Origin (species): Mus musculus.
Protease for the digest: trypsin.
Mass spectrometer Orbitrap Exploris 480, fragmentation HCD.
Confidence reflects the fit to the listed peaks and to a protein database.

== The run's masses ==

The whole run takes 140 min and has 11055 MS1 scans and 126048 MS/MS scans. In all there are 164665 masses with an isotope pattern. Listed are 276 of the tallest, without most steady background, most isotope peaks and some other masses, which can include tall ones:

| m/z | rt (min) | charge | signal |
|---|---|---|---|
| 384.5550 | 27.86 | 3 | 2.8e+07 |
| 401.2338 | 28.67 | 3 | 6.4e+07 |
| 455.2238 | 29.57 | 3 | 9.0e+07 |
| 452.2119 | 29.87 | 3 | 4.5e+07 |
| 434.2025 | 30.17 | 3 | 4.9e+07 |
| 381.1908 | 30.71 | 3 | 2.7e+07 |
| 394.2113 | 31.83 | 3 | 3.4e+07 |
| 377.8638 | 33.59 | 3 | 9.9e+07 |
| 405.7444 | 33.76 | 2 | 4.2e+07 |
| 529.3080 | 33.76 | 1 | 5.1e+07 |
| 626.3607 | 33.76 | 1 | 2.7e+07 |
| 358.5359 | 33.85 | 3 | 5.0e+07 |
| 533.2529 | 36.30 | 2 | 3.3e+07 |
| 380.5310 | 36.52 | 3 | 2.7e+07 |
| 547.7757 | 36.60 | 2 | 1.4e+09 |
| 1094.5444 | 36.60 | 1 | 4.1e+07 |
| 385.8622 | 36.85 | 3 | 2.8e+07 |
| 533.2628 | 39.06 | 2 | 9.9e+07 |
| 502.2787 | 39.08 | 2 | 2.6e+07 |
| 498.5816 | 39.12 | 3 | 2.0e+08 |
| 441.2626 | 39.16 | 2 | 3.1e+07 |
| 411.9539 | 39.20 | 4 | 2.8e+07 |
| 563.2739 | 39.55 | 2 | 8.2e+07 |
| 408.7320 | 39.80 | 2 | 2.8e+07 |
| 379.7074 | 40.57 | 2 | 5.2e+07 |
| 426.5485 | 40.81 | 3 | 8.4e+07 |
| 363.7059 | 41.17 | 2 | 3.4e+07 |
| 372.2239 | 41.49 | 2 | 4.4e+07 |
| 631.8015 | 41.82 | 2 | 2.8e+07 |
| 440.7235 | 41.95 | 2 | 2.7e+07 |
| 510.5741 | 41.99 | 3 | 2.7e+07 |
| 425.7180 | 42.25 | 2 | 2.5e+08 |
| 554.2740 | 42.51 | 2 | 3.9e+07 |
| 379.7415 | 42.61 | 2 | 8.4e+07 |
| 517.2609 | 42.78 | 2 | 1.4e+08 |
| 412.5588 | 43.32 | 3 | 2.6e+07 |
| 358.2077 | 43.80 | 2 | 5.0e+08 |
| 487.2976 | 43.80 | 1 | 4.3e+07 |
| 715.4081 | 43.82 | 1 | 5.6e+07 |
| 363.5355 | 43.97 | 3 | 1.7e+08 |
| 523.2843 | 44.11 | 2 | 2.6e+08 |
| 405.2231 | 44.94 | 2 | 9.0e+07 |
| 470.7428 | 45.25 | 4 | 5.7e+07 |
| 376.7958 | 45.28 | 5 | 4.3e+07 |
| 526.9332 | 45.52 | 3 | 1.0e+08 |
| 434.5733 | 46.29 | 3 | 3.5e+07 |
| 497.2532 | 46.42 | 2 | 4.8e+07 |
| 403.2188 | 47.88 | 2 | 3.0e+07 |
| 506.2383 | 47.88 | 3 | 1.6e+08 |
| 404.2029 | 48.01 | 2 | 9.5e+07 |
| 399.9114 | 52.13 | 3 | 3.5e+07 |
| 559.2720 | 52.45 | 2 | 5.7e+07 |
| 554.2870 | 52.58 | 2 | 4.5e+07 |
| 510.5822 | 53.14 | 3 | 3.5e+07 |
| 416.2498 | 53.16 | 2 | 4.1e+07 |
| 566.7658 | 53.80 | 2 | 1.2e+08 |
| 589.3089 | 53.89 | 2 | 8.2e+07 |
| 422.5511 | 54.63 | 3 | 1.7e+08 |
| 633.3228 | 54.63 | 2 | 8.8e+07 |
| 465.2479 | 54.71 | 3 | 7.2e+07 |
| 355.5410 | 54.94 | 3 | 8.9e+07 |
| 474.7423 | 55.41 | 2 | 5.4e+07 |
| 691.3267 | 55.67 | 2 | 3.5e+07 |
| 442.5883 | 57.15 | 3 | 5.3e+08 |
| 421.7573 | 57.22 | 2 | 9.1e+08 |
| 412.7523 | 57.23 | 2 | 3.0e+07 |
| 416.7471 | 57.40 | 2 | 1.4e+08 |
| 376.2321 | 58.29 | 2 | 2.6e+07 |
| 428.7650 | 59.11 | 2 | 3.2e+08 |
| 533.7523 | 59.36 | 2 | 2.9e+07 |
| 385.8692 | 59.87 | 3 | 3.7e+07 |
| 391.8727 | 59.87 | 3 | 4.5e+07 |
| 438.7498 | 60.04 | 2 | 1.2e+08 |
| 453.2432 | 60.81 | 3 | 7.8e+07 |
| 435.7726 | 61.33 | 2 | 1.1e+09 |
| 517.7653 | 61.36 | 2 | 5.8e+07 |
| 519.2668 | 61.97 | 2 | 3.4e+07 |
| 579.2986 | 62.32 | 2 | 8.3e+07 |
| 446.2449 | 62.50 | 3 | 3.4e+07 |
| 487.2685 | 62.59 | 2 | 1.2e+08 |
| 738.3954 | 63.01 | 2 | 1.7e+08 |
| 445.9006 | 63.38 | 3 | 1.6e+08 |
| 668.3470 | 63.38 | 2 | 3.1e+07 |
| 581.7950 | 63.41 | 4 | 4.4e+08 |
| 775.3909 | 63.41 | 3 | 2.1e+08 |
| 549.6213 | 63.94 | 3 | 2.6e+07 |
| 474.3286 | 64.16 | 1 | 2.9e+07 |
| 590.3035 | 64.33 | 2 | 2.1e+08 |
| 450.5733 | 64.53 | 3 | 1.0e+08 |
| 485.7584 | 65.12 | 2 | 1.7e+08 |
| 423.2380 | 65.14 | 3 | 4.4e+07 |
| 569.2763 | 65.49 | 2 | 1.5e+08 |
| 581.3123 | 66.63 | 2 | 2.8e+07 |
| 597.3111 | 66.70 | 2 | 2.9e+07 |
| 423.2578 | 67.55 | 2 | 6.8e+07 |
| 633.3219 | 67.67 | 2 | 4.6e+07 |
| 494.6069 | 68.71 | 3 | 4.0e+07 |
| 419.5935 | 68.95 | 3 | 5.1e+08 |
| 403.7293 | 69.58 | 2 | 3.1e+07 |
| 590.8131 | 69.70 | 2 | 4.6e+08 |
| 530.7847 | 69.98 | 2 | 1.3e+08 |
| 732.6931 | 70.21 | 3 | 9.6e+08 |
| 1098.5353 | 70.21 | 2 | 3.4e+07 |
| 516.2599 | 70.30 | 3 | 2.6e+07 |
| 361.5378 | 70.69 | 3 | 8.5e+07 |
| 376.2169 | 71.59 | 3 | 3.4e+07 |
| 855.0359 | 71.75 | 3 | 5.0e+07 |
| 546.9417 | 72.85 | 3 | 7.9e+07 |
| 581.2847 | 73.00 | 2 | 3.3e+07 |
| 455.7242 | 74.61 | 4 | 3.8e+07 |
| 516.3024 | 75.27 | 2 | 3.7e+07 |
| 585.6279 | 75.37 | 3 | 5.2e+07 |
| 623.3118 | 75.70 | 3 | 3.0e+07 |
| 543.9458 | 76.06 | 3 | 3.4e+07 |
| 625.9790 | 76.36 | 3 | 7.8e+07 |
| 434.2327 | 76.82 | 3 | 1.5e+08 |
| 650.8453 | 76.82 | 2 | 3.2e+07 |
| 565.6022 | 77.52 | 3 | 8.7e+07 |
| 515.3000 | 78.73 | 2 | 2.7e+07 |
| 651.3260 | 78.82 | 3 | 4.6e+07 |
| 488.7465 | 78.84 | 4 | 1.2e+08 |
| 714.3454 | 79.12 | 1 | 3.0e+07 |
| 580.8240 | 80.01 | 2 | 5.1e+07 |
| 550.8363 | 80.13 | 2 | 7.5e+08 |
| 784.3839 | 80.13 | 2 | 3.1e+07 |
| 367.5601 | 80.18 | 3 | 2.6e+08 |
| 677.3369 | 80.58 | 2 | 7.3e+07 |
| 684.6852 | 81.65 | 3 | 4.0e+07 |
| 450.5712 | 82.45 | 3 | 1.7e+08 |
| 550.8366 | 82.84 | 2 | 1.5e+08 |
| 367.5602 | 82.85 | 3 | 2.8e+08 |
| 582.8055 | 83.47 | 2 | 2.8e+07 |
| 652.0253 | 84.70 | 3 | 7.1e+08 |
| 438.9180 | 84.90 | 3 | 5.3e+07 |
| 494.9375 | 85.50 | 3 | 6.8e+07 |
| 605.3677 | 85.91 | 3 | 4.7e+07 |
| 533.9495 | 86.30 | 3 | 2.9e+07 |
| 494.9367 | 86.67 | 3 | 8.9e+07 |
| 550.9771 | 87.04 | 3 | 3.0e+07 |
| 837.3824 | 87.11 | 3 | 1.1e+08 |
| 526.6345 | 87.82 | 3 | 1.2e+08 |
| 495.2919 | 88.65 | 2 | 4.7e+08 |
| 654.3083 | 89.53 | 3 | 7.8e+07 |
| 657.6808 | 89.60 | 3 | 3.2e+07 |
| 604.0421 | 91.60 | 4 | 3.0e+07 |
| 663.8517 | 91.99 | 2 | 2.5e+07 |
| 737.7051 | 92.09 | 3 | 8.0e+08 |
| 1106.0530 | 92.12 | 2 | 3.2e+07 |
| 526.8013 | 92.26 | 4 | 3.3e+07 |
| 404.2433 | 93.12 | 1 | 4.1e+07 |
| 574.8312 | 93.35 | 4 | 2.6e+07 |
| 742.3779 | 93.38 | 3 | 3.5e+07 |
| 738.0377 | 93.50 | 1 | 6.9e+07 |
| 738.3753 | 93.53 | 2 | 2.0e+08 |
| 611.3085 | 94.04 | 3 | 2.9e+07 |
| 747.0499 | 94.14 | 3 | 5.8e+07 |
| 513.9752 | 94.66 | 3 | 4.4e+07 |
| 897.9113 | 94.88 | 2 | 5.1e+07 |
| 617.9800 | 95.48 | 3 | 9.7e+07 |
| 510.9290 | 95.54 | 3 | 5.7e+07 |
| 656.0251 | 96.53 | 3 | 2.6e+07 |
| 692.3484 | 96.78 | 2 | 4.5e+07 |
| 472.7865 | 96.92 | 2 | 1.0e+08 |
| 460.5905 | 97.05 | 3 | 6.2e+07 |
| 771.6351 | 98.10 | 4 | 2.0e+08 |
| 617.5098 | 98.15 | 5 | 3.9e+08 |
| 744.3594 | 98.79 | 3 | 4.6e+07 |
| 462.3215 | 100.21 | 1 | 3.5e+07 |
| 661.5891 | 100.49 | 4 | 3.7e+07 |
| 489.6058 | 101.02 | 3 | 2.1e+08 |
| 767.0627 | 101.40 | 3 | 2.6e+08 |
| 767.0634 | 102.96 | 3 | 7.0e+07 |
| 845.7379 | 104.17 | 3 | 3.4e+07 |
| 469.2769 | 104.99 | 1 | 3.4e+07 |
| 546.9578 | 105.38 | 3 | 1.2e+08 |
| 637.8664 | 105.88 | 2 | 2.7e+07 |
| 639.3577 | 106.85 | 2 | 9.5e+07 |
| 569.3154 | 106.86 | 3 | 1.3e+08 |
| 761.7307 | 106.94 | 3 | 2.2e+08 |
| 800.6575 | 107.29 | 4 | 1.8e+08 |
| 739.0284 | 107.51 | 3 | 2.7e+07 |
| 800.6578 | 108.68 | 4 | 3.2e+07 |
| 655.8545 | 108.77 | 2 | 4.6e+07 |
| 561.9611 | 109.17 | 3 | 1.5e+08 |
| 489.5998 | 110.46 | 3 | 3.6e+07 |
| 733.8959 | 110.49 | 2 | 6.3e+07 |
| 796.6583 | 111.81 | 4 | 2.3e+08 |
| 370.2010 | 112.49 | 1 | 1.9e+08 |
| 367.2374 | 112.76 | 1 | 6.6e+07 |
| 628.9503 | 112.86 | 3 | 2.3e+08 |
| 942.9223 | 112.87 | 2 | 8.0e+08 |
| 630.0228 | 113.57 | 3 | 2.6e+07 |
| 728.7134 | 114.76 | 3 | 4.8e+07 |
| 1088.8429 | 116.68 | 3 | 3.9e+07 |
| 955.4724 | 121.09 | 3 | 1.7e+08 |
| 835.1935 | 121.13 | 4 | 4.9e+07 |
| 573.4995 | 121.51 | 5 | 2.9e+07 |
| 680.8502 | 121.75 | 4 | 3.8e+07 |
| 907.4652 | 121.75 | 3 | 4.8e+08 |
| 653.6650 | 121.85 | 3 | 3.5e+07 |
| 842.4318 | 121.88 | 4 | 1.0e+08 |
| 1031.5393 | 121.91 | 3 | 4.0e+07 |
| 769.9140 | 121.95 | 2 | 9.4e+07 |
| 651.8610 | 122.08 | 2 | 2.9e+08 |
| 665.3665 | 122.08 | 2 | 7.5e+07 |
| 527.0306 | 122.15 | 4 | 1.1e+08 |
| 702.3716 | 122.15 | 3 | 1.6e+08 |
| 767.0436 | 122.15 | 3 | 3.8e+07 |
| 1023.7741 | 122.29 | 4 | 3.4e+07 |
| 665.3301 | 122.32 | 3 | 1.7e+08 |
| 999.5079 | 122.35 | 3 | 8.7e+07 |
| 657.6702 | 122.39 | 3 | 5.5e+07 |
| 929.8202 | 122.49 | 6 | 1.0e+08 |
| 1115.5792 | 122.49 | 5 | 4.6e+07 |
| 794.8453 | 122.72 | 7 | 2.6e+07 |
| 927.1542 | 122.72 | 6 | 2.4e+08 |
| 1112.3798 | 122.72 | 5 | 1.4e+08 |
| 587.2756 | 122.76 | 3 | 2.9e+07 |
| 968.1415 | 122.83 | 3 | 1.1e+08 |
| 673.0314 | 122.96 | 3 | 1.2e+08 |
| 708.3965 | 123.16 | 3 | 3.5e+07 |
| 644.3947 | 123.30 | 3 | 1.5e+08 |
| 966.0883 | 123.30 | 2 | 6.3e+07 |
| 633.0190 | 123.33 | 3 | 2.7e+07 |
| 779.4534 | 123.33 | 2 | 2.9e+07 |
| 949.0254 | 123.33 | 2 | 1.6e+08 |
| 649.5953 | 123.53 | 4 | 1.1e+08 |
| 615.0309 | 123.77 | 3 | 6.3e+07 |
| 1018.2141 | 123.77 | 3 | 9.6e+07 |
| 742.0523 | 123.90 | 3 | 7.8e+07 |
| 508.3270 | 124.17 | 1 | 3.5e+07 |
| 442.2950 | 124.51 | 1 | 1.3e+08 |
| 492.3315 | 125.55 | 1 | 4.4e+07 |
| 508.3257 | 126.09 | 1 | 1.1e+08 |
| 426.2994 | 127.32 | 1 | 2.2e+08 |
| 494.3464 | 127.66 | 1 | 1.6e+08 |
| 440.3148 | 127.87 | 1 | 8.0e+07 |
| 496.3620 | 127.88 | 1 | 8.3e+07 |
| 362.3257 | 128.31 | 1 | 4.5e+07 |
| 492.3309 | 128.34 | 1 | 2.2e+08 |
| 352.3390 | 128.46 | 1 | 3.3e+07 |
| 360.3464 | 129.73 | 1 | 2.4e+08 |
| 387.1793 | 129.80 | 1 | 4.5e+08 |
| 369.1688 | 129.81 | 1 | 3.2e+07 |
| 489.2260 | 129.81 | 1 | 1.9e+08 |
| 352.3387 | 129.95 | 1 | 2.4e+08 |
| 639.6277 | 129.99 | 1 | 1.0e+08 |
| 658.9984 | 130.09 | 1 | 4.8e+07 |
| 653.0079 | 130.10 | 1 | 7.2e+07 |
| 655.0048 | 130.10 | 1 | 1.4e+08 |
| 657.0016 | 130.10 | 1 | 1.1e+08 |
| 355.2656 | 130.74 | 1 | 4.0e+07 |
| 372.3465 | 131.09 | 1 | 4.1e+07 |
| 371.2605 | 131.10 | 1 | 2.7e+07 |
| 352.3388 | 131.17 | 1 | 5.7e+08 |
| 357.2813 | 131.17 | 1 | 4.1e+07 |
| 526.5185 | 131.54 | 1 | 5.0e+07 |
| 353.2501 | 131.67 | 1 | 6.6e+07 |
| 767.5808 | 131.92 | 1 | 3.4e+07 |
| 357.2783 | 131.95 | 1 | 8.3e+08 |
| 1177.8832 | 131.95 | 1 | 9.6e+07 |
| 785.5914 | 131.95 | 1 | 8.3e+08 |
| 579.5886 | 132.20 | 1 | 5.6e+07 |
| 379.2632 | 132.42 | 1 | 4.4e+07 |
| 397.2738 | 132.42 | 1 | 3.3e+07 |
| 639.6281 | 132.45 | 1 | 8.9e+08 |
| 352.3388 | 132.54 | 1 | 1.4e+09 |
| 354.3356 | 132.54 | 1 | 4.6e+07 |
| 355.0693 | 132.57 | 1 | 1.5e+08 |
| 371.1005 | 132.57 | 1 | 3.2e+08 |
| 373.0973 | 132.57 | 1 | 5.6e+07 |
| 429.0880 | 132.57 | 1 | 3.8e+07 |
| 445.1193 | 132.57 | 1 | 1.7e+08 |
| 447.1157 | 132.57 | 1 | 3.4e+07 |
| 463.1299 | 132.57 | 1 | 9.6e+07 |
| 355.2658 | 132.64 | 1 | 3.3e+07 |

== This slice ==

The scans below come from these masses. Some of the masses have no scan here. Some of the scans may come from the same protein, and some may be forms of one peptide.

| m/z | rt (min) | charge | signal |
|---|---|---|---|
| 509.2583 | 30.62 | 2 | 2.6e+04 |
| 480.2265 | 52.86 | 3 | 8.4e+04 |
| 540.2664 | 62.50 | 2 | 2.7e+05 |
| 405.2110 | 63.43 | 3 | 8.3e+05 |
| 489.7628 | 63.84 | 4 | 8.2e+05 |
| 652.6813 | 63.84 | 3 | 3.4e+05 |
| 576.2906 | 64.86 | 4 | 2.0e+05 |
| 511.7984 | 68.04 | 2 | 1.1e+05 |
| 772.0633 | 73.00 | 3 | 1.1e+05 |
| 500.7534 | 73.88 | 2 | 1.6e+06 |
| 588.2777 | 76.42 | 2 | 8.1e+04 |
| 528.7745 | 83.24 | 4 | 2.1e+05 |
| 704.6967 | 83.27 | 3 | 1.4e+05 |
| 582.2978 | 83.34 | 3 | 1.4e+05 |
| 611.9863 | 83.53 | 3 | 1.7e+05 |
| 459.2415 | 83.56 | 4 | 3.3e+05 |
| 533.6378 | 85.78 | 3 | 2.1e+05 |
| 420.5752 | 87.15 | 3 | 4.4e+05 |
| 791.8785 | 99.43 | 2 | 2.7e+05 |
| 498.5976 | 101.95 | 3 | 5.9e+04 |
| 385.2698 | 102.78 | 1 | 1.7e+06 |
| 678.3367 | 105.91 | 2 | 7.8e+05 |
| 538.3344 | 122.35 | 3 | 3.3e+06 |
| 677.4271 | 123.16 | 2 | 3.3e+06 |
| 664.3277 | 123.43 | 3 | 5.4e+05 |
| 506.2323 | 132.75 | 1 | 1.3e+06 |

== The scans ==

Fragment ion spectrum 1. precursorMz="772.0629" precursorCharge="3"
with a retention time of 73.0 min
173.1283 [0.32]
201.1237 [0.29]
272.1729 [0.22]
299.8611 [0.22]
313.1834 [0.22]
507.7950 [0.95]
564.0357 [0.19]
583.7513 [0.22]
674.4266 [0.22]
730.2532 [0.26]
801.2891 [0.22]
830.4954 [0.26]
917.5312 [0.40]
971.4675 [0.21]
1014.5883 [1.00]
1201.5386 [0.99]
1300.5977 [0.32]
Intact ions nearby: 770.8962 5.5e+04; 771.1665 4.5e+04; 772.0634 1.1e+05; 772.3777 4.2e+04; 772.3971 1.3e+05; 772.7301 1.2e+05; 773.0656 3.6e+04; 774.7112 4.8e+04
Peptide call: SYDQATM[Oxidation]KLM[Oxidation]VASLGSEPLIK
Estimated confidence: possible
From: Butyrophilin subfamily 2 member A2 (Btn2a2, A4QPC6), if the peptide is right
Labelled peaks:
int. SL-CO: 173.1283
int. SL: 201.1237
y10^2: 507.7950
b18^2: 971.4675
y10: 1014.5883
b10: 1201.5386
b11: 1300.5977

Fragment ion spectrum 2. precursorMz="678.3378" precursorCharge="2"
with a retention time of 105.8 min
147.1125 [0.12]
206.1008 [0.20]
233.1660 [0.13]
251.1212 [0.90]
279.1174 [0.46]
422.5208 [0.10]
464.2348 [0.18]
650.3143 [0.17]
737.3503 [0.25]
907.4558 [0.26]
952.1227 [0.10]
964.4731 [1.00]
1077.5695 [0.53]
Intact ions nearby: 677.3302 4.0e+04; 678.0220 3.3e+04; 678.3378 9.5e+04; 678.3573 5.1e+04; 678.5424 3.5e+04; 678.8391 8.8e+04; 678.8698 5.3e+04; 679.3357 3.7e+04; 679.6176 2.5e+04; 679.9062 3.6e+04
Peptide call: MFIGGLSWDTTK
Estimated confidence: confident
From: Heterogeneous nuclear ribonucleoprotein D0 (Hnrnpd, Q60668)
Labelled peaks:
y1: 147.1125
a2: 251.1212
b2: 279.1174
y4: 464.2348
y5: 650.3143
y6: 737.3503
y8: 907.4558
y9: 964.4731
y10: 1077.5695

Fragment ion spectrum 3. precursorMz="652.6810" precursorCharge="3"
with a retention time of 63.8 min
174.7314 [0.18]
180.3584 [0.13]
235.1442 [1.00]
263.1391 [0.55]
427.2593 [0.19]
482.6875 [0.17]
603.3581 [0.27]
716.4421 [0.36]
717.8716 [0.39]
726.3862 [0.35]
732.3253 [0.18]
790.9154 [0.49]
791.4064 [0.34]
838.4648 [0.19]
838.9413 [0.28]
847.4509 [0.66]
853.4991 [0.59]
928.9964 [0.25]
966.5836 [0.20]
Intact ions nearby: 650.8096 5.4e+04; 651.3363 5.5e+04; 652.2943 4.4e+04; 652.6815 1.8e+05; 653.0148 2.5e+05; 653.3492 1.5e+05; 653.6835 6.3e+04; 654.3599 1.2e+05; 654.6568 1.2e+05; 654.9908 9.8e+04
Peptide call: VYLEENNGALHISNVRK
Estimated confidence: confident
From: CD48 antigen (Cd48, P18181)
Labelled peaks:
a2: 235.1442
b2: 263.1391
y7^2: 427.2593
y5: 603.3581
y6: 716.4421
y13-NH3^2: 717.8716
y13^2: 726.3862
y14^2: 790.9154
y15-NH3^2: 838.9413
y15^2: 847.4509
y7: 853.4991
y16^2: 928.9964
y8: 966.5836

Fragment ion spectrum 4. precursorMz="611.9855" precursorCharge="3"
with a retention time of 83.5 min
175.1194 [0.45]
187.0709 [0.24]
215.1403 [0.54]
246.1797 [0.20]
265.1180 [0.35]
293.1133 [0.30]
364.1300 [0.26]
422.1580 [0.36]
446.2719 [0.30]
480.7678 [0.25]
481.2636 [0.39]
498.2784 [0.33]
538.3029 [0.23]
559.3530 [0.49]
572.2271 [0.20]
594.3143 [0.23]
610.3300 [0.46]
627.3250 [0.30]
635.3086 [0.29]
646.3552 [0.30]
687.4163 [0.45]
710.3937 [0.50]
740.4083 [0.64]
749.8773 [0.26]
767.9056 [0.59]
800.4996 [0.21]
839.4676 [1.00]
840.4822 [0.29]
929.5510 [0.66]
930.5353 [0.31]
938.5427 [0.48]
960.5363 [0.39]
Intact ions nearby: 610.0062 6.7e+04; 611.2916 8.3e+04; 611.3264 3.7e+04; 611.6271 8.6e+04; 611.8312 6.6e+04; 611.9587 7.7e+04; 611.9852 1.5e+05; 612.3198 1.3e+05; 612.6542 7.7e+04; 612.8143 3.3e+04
Peptide call: EGLDSLGSHVVLESVHR
Estimated confidence: confident
From: Schlafen family member 5 (Slfn5, Q8CBA2)
Labelled peaks:
y1: 175.1194
b2: 187.0709
y4: 498.2784
y9^2: 538.3029
y11^2: 610.3300
y5: 627.3250
y13^2: 710.3937
y6: 740.4083
y14^2: 767.9056
y7: 839.4676
y8: 938.5427

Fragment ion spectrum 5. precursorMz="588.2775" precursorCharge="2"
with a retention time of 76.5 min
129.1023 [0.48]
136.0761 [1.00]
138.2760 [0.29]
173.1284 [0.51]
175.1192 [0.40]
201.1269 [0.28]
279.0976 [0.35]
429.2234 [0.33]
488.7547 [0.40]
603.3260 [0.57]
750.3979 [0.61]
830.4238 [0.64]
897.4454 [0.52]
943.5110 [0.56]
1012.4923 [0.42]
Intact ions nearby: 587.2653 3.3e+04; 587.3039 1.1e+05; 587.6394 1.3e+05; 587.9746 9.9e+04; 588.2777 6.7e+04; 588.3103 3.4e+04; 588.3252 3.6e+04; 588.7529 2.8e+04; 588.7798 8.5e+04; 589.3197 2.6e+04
Peptide call: YDFFAQQTR
Estimated confidence: confident
From: Mesoderm induction early response protein 1 (Mier1, Q5UAK0)
Labelled peaks:
Y immonium: 136.0761
y1: 175.1192
b2: 279.0976
y5: 603.3260
y6: 750.3979
y7: 897.4454
y8: 1012.4923

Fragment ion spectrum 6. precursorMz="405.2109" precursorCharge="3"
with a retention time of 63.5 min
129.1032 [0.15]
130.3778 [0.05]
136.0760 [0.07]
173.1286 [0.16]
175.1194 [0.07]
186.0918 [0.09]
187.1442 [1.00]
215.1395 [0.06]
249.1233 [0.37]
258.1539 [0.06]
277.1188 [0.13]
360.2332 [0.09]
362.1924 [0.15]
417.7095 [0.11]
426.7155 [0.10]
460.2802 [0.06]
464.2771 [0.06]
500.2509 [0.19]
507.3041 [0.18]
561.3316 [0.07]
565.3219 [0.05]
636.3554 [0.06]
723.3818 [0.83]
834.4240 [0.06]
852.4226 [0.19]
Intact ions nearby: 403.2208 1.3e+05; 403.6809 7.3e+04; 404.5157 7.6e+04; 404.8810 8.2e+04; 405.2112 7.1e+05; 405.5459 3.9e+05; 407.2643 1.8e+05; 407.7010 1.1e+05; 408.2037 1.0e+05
Peptide call: TIFESEFKGR
Estimated confidence: confident
From: CD48 antigen (Cd48, P18181)
Labelled peaks:
y1: 175.1194
a2: 187.1442
b2: 215.1395
int. FE-CO: 249.1233
int. FE: 277.1188
y3: 360.2332
y6^2: 362.1924
y7-H2O^2: 417.7095
y7^2: 426.7155
y8^2: 500.2509
y4: 507.3041
y5: 636.3554
y6: 723.3818
y7: 852.4226

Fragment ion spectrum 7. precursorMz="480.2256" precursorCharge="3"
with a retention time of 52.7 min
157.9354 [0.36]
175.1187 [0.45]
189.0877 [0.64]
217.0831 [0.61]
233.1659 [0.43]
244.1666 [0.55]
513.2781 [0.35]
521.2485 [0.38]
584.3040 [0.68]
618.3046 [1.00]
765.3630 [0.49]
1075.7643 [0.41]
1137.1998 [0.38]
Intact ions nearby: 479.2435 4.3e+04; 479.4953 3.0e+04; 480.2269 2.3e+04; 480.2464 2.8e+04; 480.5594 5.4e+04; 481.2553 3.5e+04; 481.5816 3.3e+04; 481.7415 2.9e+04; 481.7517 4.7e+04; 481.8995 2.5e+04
Peptide call: SEEEAKFPTMNR
Estimated confidence: probable
From: Protein kinase C delta type (Prkcd, P28867)
Labelled peaks:
y1: 175.1187
a2: 189.0877
b2: 217.0831
y4: 521.2485
y5: 618.3046
y6: 765.3630

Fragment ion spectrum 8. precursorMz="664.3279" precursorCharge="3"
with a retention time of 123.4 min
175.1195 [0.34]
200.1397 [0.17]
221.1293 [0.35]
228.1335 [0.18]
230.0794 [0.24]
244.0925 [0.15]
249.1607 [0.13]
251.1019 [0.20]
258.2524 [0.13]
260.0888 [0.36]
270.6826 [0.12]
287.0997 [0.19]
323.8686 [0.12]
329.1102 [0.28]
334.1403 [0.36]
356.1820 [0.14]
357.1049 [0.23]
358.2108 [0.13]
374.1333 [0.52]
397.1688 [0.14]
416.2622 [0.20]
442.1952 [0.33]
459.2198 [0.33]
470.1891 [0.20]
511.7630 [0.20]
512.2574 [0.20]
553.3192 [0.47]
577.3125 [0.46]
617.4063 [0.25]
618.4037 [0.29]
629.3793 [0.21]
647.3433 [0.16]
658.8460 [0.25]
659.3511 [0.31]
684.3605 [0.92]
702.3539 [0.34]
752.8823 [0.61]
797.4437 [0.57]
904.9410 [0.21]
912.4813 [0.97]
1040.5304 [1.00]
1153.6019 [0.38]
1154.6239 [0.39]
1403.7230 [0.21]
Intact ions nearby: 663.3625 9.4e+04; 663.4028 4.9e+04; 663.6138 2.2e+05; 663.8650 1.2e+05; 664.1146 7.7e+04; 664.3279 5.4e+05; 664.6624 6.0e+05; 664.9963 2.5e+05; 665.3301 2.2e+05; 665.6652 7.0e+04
Peptide call: SGDNITSYLQDIMHQIR
Estimated confidence: confident
From: Schlafen family member 5 (Slfn5, Q8CBA2)
Labelled peaks:
y1: 175.1195
int. NI-CO: 200.1397
int. NI: 228.1335
int. DN: 230.0794
int. QD: 244.0925
int. SY: 251.1019
b3: 260.0888
int. GDN: 287.0997
b4-NH3: 357.1049
b4: 374.1333
int. MHQ: 397.1688
y3: 416.2622
b5-NH3: 470.1891
y8-H2O^2: 511.7630
y8-NH3^2: 512.2574
y4: 553.3192
y9^2: 577.3125
y10^2: 658.8460
y10^2 isotope: 659.3511
y5: 684.3605
y11^2: 702.3539
y12^2: 752.8823
y6: 797.4437
y7: 912.4813
y8: 1040.5304
y9: 1153.6019
y11: 1403.7230

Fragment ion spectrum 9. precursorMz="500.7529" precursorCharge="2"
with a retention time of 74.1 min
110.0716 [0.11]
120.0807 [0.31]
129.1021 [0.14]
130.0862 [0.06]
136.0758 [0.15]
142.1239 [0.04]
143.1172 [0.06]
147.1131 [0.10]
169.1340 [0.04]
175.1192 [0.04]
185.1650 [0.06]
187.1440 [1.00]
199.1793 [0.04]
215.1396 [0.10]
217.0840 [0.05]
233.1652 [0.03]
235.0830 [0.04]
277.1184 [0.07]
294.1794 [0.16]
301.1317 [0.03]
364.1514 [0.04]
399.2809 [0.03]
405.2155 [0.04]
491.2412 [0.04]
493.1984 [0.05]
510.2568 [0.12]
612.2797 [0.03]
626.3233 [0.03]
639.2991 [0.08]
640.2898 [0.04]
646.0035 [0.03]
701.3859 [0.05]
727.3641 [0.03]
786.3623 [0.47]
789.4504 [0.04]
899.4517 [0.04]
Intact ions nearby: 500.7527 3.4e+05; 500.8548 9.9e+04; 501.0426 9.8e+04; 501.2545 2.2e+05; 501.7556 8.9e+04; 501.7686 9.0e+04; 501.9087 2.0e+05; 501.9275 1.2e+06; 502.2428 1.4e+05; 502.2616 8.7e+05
Compared with scan 6, this peptide measures about 213.12 Da lighter. Shared peaks include that scan's b2. Shifted by that mass: scan 6's y3 to 147.1131 (y1 here), y4 to 294.1794 (y2 here), y6 to 510.2568 (y4 here), y7 to 639.2991 (y5 here).
Peptide call: TIFESEFK
Estimated confidence: confident
From: CD48 antigen (Cd48, P18181)
Labelled peaks:
F immonium: 120.0807
y1-H2O: 129.1021
y1-NH3: 130.0862
y1: 147.1131
a2: 187.1440
b2: 215.1396
int. ES: 217.0840
int. FE: 277.1184
y2: 294.1794
int. FES: 364.1514
y3-H2O: 405.2155
y4: 510.2568
y5: 639.2991
y6: 786.3623
y7: 899.4517

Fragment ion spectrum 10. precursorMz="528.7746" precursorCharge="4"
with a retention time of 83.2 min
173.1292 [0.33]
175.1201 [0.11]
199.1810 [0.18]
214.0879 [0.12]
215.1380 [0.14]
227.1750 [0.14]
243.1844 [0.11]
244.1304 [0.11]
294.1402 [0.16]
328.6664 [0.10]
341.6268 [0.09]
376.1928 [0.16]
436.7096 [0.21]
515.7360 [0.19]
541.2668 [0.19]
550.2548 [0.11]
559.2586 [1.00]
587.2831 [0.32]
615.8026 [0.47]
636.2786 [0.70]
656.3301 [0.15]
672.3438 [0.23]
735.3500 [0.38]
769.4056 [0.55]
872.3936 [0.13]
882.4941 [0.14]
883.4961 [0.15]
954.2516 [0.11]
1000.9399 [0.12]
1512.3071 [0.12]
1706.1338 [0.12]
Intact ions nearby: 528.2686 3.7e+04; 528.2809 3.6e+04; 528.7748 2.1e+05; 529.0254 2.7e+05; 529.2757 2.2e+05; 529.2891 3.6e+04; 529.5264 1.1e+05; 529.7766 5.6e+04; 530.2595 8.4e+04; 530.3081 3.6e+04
Peptide call: SLDKDPLLLSGTHVMEGSGR
Estimated confidence: confident
From: Plasma membrane calcium-transporting ATPase 1 (Atp2b1, G5E829)
Labelled peaks:
a2: 173.1292
y1: 175.1201
int. LL-CO: 199.1810
int. LL: 227.1750
int. DK: 244.1304
b6^2: 328.6664
y4: 376.1928
y8^2: 436.7096
y10^2: 515.7360
b5-H2O: 541.2668
y11-H2O^2: 550.2548
y11^2: 559.2586
y12^2: 615.8026
y6: 636.2786
b6: 656.3301
y13^2: 672.3438
y7: 735.3500
b7: 769.4056
y8: 872.3936
b8: 882.4941
b8 isotope: 883.4961

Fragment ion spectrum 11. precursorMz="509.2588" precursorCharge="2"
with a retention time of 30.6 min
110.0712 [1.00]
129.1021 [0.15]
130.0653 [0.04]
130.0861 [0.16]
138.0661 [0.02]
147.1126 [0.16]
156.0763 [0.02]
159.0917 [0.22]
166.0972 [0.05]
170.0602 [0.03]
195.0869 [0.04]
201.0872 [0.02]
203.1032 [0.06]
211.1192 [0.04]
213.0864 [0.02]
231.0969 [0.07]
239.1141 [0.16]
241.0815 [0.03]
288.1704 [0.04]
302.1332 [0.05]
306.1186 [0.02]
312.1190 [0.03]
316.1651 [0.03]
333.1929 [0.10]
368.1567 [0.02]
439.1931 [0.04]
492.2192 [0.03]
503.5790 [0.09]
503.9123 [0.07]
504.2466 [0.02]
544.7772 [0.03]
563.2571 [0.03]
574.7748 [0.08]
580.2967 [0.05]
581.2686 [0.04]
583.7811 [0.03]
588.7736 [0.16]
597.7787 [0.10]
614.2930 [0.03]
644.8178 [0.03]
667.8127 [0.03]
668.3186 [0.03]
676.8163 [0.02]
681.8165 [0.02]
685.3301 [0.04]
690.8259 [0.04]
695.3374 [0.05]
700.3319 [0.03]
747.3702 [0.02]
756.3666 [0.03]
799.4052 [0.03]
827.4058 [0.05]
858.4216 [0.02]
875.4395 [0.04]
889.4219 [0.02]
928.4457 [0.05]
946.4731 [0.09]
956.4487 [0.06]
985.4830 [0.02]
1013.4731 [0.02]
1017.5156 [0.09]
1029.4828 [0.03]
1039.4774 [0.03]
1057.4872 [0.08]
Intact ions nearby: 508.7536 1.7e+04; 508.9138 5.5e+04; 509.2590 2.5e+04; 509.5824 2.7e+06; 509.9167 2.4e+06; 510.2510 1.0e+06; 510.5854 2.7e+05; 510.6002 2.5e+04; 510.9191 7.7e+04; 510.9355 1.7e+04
Peptide call: AAQREEWK
Estimated confidence: confident
From: Heterogeneous nuclear ribonucleoprotein D0 (Hnrnpd, Q60668)
Labelled peaks:
y1-H2O: 129.1021
y1-NH3: 130.0861
y1: 147.1126
W immonium: 159.0917
y2-NH3: 316.1651
y2: 333.1929
b6: 685.3301
y5: 747.3702
y6-NH3: 858.4216
y6: 875.4395
y7: 946.4731
p: 1017.5156

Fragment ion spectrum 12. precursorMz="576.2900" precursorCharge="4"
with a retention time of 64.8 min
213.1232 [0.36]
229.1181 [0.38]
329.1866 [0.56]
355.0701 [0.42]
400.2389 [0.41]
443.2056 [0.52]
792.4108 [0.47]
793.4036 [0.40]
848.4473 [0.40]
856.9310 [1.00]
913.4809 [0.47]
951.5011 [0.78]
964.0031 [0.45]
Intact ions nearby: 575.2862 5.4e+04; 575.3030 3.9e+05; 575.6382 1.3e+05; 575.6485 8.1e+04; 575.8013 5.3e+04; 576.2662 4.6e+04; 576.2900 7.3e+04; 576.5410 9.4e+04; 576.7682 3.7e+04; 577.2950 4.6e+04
Peptide call: VEM[Oxidation]TLEVLNEREADERPAGK
Estimated confidence: probable
From: Myoferlin (Myof, Q69ZN7)
Labelled peaks:
b2: 229.1181
y6^2: 329.1866
y14^2: 792.4108
y15^2: 856.9310
y16^2: 913.4809
y17^2: 964.0031

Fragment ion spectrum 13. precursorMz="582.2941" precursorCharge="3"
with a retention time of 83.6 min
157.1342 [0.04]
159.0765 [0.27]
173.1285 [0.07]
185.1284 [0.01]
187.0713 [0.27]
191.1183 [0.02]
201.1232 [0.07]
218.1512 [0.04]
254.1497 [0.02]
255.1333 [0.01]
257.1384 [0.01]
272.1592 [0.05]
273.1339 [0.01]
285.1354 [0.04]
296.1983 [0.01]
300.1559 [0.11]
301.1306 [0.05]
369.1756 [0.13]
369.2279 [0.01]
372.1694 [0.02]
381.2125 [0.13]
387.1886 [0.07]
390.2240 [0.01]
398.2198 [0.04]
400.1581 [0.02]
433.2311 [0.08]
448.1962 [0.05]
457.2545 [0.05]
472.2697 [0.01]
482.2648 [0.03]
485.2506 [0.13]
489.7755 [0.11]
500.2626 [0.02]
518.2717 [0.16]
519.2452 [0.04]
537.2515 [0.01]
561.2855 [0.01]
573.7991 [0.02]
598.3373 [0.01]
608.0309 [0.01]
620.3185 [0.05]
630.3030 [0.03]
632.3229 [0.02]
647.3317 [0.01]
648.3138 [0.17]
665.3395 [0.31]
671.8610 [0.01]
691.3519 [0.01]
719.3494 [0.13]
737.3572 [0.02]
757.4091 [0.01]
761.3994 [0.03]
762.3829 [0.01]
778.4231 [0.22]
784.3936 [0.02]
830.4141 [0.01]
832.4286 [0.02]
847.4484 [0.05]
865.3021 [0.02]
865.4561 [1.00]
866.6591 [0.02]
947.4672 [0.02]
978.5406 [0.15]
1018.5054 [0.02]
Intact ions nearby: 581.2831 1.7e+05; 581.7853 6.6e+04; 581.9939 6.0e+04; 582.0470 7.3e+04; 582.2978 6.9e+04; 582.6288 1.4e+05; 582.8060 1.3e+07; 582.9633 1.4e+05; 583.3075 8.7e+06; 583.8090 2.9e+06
Peptide call: DFIVFDKQSSQKM[Oxidation]R
Estimated confidence: likely
From: Centrosomal protein of 70 kDa (Cep70, Q6IQY5), if the peptide is right
Labelled peaks:
b7^2: 433.2311
b4-H2O: 457.2545
y4-NH3: 561.2855
y5-H2O: 647.3317
b11^2: 648.3138
y5: 665.3395
b6-H2O: 719.3494
b6: 737.3572
b7-H2O: 847.4484
b7: 865.4561

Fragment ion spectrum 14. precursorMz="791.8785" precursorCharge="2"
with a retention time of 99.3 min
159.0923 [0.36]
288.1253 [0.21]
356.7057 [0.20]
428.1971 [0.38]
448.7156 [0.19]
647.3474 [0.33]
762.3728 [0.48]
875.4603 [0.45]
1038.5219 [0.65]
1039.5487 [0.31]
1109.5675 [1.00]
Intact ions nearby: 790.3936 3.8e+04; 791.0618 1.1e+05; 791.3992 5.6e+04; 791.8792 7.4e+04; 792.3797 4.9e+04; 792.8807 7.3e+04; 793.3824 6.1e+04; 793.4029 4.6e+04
Peptide call: ETGWAYLDLSTNGR
Estimated confidence: probable
From: Putative phospholipase B-like 2 (Plbd2, Q3TCN2)
Labelled peaks:
W immonium: 159.0923
y6: 647.3474
y7: 762.3728
y8: 875.4603
y9: 1038.5219
y10: 1109.5675

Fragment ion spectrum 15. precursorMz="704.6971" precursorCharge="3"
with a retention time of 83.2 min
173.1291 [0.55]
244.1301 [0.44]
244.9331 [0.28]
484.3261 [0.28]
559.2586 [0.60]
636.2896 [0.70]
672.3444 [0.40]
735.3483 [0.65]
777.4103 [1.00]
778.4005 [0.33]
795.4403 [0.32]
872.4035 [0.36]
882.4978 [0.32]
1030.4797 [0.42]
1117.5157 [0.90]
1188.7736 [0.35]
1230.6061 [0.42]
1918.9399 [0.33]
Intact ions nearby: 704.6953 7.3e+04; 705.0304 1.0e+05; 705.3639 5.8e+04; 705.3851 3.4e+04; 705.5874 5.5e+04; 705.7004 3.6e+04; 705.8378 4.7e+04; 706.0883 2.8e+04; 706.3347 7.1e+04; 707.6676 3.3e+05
Same neutral mass as scan 10, at another charge and at about the same time. The peaks in common include scan 10's b8, y6, y7, y8, y11^2 and y13^2.
Peptide call: SLDKDPLLLSGTHVMEGSGR
Estimated confidence: probable
From: Plasma membrane calcium-transporting ATPase 1 (Atp2b1, G5E829)
Labelled peaks:
a2: 173.1291
int. DK: 244.1301
y11^2: 559.2586
y6: 636.2896
y13^2: 672.3444
y7: 735.3483
y15^2: 777.4103
y8: 872.4035
b8: 882.4978
y10: 1030.4797
y11: 1117.5157
y12: 1230.6061

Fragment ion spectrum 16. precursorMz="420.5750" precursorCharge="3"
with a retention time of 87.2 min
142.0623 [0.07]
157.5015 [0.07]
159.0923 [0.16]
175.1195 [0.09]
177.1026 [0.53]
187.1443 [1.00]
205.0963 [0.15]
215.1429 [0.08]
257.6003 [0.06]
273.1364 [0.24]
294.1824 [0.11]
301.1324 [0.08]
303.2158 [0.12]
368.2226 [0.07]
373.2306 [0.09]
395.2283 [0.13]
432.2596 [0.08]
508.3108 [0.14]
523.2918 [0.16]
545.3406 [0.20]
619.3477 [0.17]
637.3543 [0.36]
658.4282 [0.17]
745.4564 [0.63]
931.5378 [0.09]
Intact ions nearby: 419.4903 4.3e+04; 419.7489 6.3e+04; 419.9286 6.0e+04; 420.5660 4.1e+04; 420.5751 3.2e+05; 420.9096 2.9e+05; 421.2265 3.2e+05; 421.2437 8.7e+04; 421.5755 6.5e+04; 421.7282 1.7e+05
Peptide call: TINWSLLEKR
Estimated confidence: confident
From: Protein kinase C delta type (Prkcd, P28867)
Labelled peaks:
W immonium: 159.0923
y1: 175.1195
a2: 187.1443
b2: 215.1429
int. NW-CO: 273.1364
int. NW: 301.1324
y2: 303.2158
y6^2: 373.2306
y3: 432.2596
y8^2: 523.2918
y4: 545.3406
y5: 658.4282
y6: 745.4564
y7: 931.5378

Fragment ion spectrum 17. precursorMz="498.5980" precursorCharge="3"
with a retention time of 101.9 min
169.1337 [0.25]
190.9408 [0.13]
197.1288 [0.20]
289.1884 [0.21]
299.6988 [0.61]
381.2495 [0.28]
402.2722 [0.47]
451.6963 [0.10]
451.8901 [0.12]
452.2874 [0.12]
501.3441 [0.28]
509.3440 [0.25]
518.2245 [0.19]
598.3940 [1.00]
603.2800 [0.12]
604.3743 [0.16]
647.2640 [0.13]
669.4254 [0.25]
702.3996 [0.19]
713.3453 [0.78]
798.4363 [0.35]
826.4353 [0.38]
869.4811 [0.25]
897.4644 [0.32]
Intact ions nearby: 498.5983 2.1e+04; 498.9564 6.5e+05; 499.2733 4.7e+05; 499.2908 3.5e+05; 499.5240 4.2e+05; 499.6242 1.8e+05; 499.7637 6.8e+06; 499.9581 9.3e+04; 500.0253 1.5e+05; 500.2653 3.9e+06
Peptide call: AWLM[Oxidation]ASGYPLQLK
Estimated confidence: possible
From: SURP and G-patch domain-containing protein 2 (Sugp2, Q8CH09), if the peptide is right
Labelled peaks:
y5^2: 299.6988
int. PLQL: 452.2874
y4: 501.3441
y5: 598.3940

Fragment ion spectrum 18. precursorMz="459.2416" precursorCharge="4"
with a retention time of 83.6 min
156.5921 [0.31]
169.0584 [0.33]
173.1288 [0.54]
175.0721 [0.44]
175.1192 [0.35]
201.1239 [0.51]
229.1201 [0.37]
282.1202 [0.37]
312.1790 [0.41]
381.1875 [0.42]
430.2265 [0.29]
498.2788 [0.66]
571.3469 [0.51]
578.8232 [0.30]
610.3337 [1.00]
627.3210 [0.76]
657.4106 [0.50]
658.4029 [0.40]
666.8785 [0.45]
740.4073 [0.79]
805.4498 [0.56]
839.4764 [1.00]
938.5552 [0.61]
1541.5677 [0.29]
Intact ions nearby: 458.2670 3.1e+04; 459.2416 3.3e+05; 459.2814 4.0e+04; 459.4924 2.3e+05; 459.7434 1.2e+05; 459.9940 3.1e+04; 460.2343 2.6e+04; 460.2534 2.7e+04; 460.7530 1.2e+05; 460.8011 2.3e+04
Same neutral mass as scan 4, in a different charge state and at about the same time. Shared peaks include that scan's y1, y4, y5, y6, y7, y8 and y11^2.
Peptide call: EGLDSLGSHVVLESVHR
Estimated confidence: confident
From: Schlafen family member 5 (Slfn5, Q8CBA2)
Labelled peaks:
y2^2: 156.5921
b2-H2O: 169.0584
int. SL-CO: 173.1288
y1: 175.1192
int. SL: 201.1239
int. LD: 229.1201
int. GSH: 282.1202
y2: 312.1790
int. GSHV: 381.1875
y4: 498.2788
y11^2: 610.3337
y5: 627.3210
y12^2: 666.8785
y6: 740.4073
y7: 839.4764
y8: 938.5552

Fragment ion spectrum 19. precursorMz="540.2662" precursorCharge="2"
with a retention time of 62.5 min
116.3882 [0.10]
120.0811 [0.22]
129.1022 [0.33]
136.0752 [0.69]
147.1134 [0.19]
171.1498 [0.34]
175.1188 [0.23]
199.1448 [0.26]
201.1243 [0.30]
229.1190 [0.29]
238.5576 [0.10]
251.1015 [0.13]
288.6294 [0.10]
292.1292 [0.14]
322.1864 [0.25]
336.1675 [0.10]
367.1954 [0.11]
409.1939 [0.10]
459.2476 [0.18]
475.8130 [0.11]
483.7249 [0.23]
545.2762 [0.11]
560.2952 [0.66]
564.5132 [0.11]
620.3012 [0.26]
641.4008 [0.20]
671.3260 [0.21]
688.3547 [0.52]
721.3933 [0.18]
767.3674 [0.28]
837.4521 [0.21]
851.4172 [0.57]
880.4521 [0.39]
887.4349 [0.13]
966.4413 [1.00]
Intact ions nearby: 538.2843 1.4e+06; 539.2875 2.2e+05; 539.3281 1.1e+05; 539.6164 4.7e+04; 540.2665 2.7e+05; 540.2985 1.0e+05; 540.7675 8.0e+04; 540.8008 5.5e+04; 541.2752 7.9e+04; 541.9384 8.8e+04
Peptide call: IDYQTHFR
Estimated confidence: confident
From: Transmembrane emp24 domain-containing protein 7 (Tmed7, D3YZZ5)
Labelled peaks:
F immonium: 120.0811
Y immonium: 136.0752
y1: 175.1188
a2: 201.1243
b2: 229.1190
int. YQ: 292.1292
y2: 322.1864
y5-NH3^2: 336.1675
y3: 459.2476
y7^2: 483.7249
y4: 560.2952
y5-NH3: 671.3260
y5: 688.3547
y6: 851.4172
y7: 966.4413

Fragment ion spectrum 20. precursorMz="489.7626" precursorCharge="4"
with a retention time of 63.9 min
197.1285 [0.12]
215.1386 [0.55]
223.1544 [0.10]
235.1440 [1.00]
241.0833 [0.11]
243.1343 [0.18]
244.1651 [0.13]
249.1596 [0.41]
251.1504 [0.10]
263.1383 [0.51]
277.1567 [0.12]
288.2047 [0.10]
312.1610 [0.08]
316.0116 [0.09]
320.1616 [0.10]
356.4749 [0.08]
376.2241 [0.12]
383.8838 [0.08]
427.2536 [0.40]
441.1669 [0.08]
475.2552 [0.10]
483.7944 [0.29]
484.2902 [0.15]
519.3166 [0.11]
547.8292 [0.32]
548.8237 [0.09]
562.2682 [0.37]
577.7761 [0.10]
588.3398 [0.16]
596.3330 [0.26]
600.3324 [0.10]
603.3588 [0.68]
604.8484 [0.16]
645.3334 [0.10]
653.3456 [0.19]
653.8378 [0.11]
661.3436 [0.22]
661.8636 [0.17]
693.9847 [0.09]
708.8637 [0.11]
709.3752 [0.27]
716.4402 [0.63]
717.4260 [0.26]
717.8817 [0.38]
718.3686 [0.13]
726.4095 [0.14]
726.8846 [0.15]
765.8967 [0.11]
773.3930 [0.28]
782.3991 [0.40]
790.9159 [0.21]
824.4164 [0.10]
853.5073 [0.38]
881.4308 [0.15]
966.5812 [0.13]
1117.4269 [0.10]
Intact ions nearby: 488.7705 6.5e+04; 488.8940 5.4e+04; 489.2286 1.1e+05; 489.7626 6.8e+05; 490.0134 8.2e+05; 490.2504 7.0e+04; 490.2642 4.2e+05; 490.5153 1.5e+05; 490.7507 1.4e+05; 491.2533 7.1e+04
The same neutral mass as scan 3, at another charge and at about the same time. The peaks in common include scan 3's b2, y5, y6, y7, y7^2, y8 and y14^2.
Peptide call: VYLEENNGALHISNVRK
Estimated confidence: confident
From: CD48 antigen (Cd48, P18181)
Labelled peaks:
int. LE-CO: 215.1386
int. LH-CO: 223.1544
a2: 235.1440
int. LE: 243.1343
int. YL-CO: 249.1596
int. LH: 251.1504
b2: 263.1383
int. YL: 277.1567
b3: 376.2241
y7^2: 427.2536
y8^2: 483.7944
y9^2: 519.3166
y10^2: 547.8292
y11-NH3^2: 596.3330
y5: 603.3588
y11^2: 604.8484
y12-NH3^2: 653.3456
y12^2: 661.8636
y6: 716.4402
y13-NH3^2: 717.8817
y14-NH3^2: 782.3991
y14^2: 790.9159
y7: 853.5073
y8: 966.5812

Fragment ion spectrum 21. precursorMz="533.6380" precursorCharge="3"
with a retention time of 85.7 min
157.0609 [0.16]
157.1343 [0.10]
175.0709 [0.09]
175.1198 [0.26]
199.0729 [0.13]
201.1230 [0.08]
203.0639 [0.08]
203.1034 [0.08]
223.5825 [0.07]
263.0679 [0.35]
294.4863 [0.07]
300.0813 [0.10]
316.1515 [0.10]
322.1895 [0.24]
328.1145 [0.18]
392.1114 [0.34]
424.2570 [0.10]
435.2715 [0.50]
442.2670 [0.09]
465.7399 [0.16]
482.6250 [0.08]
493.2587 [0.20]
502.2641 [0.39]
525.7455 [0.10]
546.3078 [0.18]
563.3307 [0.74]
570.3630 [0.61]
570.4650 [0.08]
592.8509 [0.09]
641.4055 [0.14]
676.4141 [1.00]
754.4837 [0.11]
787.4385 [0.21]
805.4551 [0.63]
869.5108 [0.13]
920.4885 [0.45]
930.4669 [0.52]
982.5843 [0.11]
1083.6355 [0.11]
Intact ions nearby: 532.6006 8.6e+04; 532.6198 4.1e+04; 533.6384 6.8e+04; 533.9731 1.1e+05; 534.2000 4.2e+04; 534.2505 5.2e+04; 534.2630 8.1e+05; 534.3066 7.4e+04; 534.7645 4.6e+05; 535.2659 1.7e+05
Peptide call: SDIVTTLDLAPPTKK
Estimated confidence: confident
From: Double-strand-break repair protein rad21 homolog (Rad21, Q61550)
Labelled peaks:
a2: 175.0709
b2: 203.0639
b3: 316.1515
y5: 570.3630
y11^2: 592.8509
y6: 641.4055
y7: 754.4837
y8: 869.5108
y9: 982.5843
y10: 1083.6355

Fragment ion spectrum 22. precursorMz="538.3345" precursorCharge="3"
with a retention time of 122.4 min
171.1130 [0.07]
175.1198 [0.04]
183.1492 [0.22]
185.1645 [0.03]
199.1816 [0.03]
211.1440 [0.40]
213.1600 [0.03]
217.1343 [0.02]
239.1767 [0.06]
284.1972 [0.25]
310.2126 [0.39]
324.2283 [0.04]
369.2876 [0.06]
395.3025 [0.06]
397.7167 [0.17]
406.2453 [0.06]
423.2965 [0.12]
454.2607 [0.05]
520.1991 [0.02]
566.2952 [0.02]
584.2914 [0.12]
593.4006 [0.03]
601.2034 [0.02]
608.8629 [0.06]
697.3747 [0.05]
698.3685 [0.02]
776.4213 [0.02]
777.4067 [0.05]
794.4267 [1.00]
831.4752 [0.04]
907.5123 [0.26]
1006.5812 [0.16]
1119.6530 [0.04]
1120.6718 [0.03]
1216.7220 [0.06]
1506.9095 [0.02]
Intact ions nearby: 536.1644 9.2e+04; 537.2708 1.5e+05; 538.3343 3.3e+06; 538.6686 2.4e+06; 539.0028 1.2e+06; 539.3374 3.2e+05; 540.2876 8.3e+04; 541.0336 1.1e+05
Peptide call: LGIIPLVLPLGSHQR
Estimated confidence: confident
From: Schlafen family member 5 (Slfn5, Q8CBA2)
Labelled peaks:
b2: 171.1130
y1: 175.1198
int. IP-CO: 183.1492
int. LV-CO: 185.1645
int. IP: 211.1440
int. LV: 213.1600
b3: 284.1972
int. PLV: 310.2126
int. IIP: 324.2283
y7^2: 397.7167
int. IPLV: 423.2965
y8^2: 454.2607
y5: 584.2914
y11^2: 608.8629
y6: 697.3747
y7-H2O: 776.4213
y7-NH3: 777.4067
y7: 794.4267
y8: 907.5123
y9: 1006.5812
y11: 1216.7220

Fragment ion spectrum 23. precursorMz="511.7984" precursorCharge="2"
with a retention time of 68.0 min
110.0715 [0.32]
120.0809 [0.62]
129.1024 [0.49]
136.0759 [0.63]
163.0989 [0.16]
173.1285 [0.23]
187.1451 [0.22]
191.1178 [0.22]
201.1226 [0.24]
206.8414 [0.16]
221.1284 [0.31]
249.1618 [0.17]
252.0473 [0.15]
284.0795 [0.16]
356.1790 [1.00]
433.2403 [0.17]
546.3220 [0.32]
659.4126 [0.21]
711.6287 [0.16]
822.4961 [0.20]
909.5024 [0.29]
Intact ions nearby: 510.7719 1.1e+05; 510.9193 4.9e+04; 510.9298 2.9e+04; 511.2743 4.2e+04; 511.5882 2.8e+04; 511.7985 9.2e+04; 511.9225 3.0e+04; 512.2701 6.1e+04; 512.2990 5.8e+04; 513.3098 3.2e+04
Peptide call: ISYLLSQAK
Estimated confidence: confident
From: Interferon-activable protein 203 (Ifi203, O35368)
Labelled peaks:
y1-H2O: 129.1024
Y immonium: 136.0759
a2: 173.1285
b2: 201.1226
y4: 433.2403
y5: 546.3220
y6: 659.4126
y8: 909.5024

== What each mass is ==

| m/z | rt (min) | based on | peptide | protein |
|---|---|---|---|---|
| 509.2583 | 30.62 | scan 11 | AAQREEWK | Hnrnpd |
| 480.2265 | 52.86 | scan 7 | SEEEAKFPTMNR | Prkcd |
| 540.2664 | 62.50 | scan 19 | IDYQTHFR | Tmed7 |
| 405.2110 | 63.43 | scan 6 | TIFESEFKGR | Cd48 |
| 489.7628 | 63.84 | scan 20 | VYLEENNGALHISNVRK | Cd48 |
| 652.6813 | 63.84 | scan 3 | VYLEENNGALHISNVRK | Cd48 |
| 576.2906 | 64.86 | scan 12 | VEM[Oxidation]TLEVLNEREADERPAGK | Myof |
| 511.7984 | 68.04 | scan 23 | ISYLLSQAK | Ifi203 |
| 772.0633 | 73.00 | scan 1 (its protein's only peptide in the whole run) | SYDQATM[Oxidation]KLM[Oxidation]VASLGSEPLIK (uncertain) | Btn2a2, if the peptide is right (rests on one peptide) |
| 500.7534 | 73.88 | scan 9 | TIFESEFK | Cd48 |
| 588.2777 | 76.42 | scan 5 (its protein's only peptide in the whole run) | YDFFAQQTR | Mier1 (rests on one peptide) |
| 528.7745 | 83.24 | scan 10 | SLDKDPLLLSGTHVMEGSGR | Atp2b1 |
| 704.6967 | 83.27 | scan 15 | SLDKDPLLLSGTHVMEGSGR | Atp2b1 |
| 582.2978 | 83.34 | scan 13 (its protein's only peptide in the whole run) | DFIVFDKQSSQKM[Oxidation]R (uncertain) | Cep70, if the peptide is right (rests on one peptide) |
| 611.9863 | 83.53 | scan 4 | EGLDSLGSHVVLESVHR | Slfn5 |
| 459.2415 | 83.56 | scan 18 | EGLDSLGSHVVLESVHR | Slfn5 |
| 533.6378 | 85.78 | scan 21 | SDIVTTLDLAPPTKK | Rad21 |
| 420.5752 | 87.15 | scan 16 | TINWSLLEKR | Prkcd |
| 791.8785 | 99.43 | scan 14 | ETGWAYLDLSTNGR | Plbd2 |
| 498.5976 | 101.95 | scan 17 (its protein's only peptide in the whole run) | AWLM[Oxidation]ASGYPLQLK (uncertain) | Sugp2, if the peptide is right (rests on one peptide) |
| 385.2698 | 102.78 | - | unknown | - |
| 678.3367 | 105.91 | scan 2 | MFIGGLSWDTTK | Hnrnpd |
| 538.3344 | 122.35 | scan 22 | LGIIPLVLPLGSHQR | Slfn5 |
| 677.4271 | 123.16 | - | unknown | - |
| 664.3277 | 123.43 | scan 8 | SGDNITSYLQDIMHQIR | Slfn5 |
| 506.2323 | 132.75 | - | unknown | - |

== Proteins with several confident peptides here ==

- Scans 2 and 11: 2 peptides of Heterogeneous nuclear ribonucleoprotein D0 (Hnrnpd, Q60668). These scans cover residues 91-110 of its 355 residues.
- Scans 3, 6, 9 and 20: 3 peptides of CD48 antigen (Cd48, P18181). These scans cover residues 74-100 of its 240 residues.
- Scans 4, 8, 18 and 22: 3 peptides of Schlafen family member 5 (Slfn5, Q8CBA2). These scans cover residues 484-498, 708-724 and 824-840 of its 884 residues.
- Scans 7 and 16: 2 peptides of Protein kinase C delta type (Prkcd, P28867). These scans cover residues 133-144 and 603-612 of its 674 residues.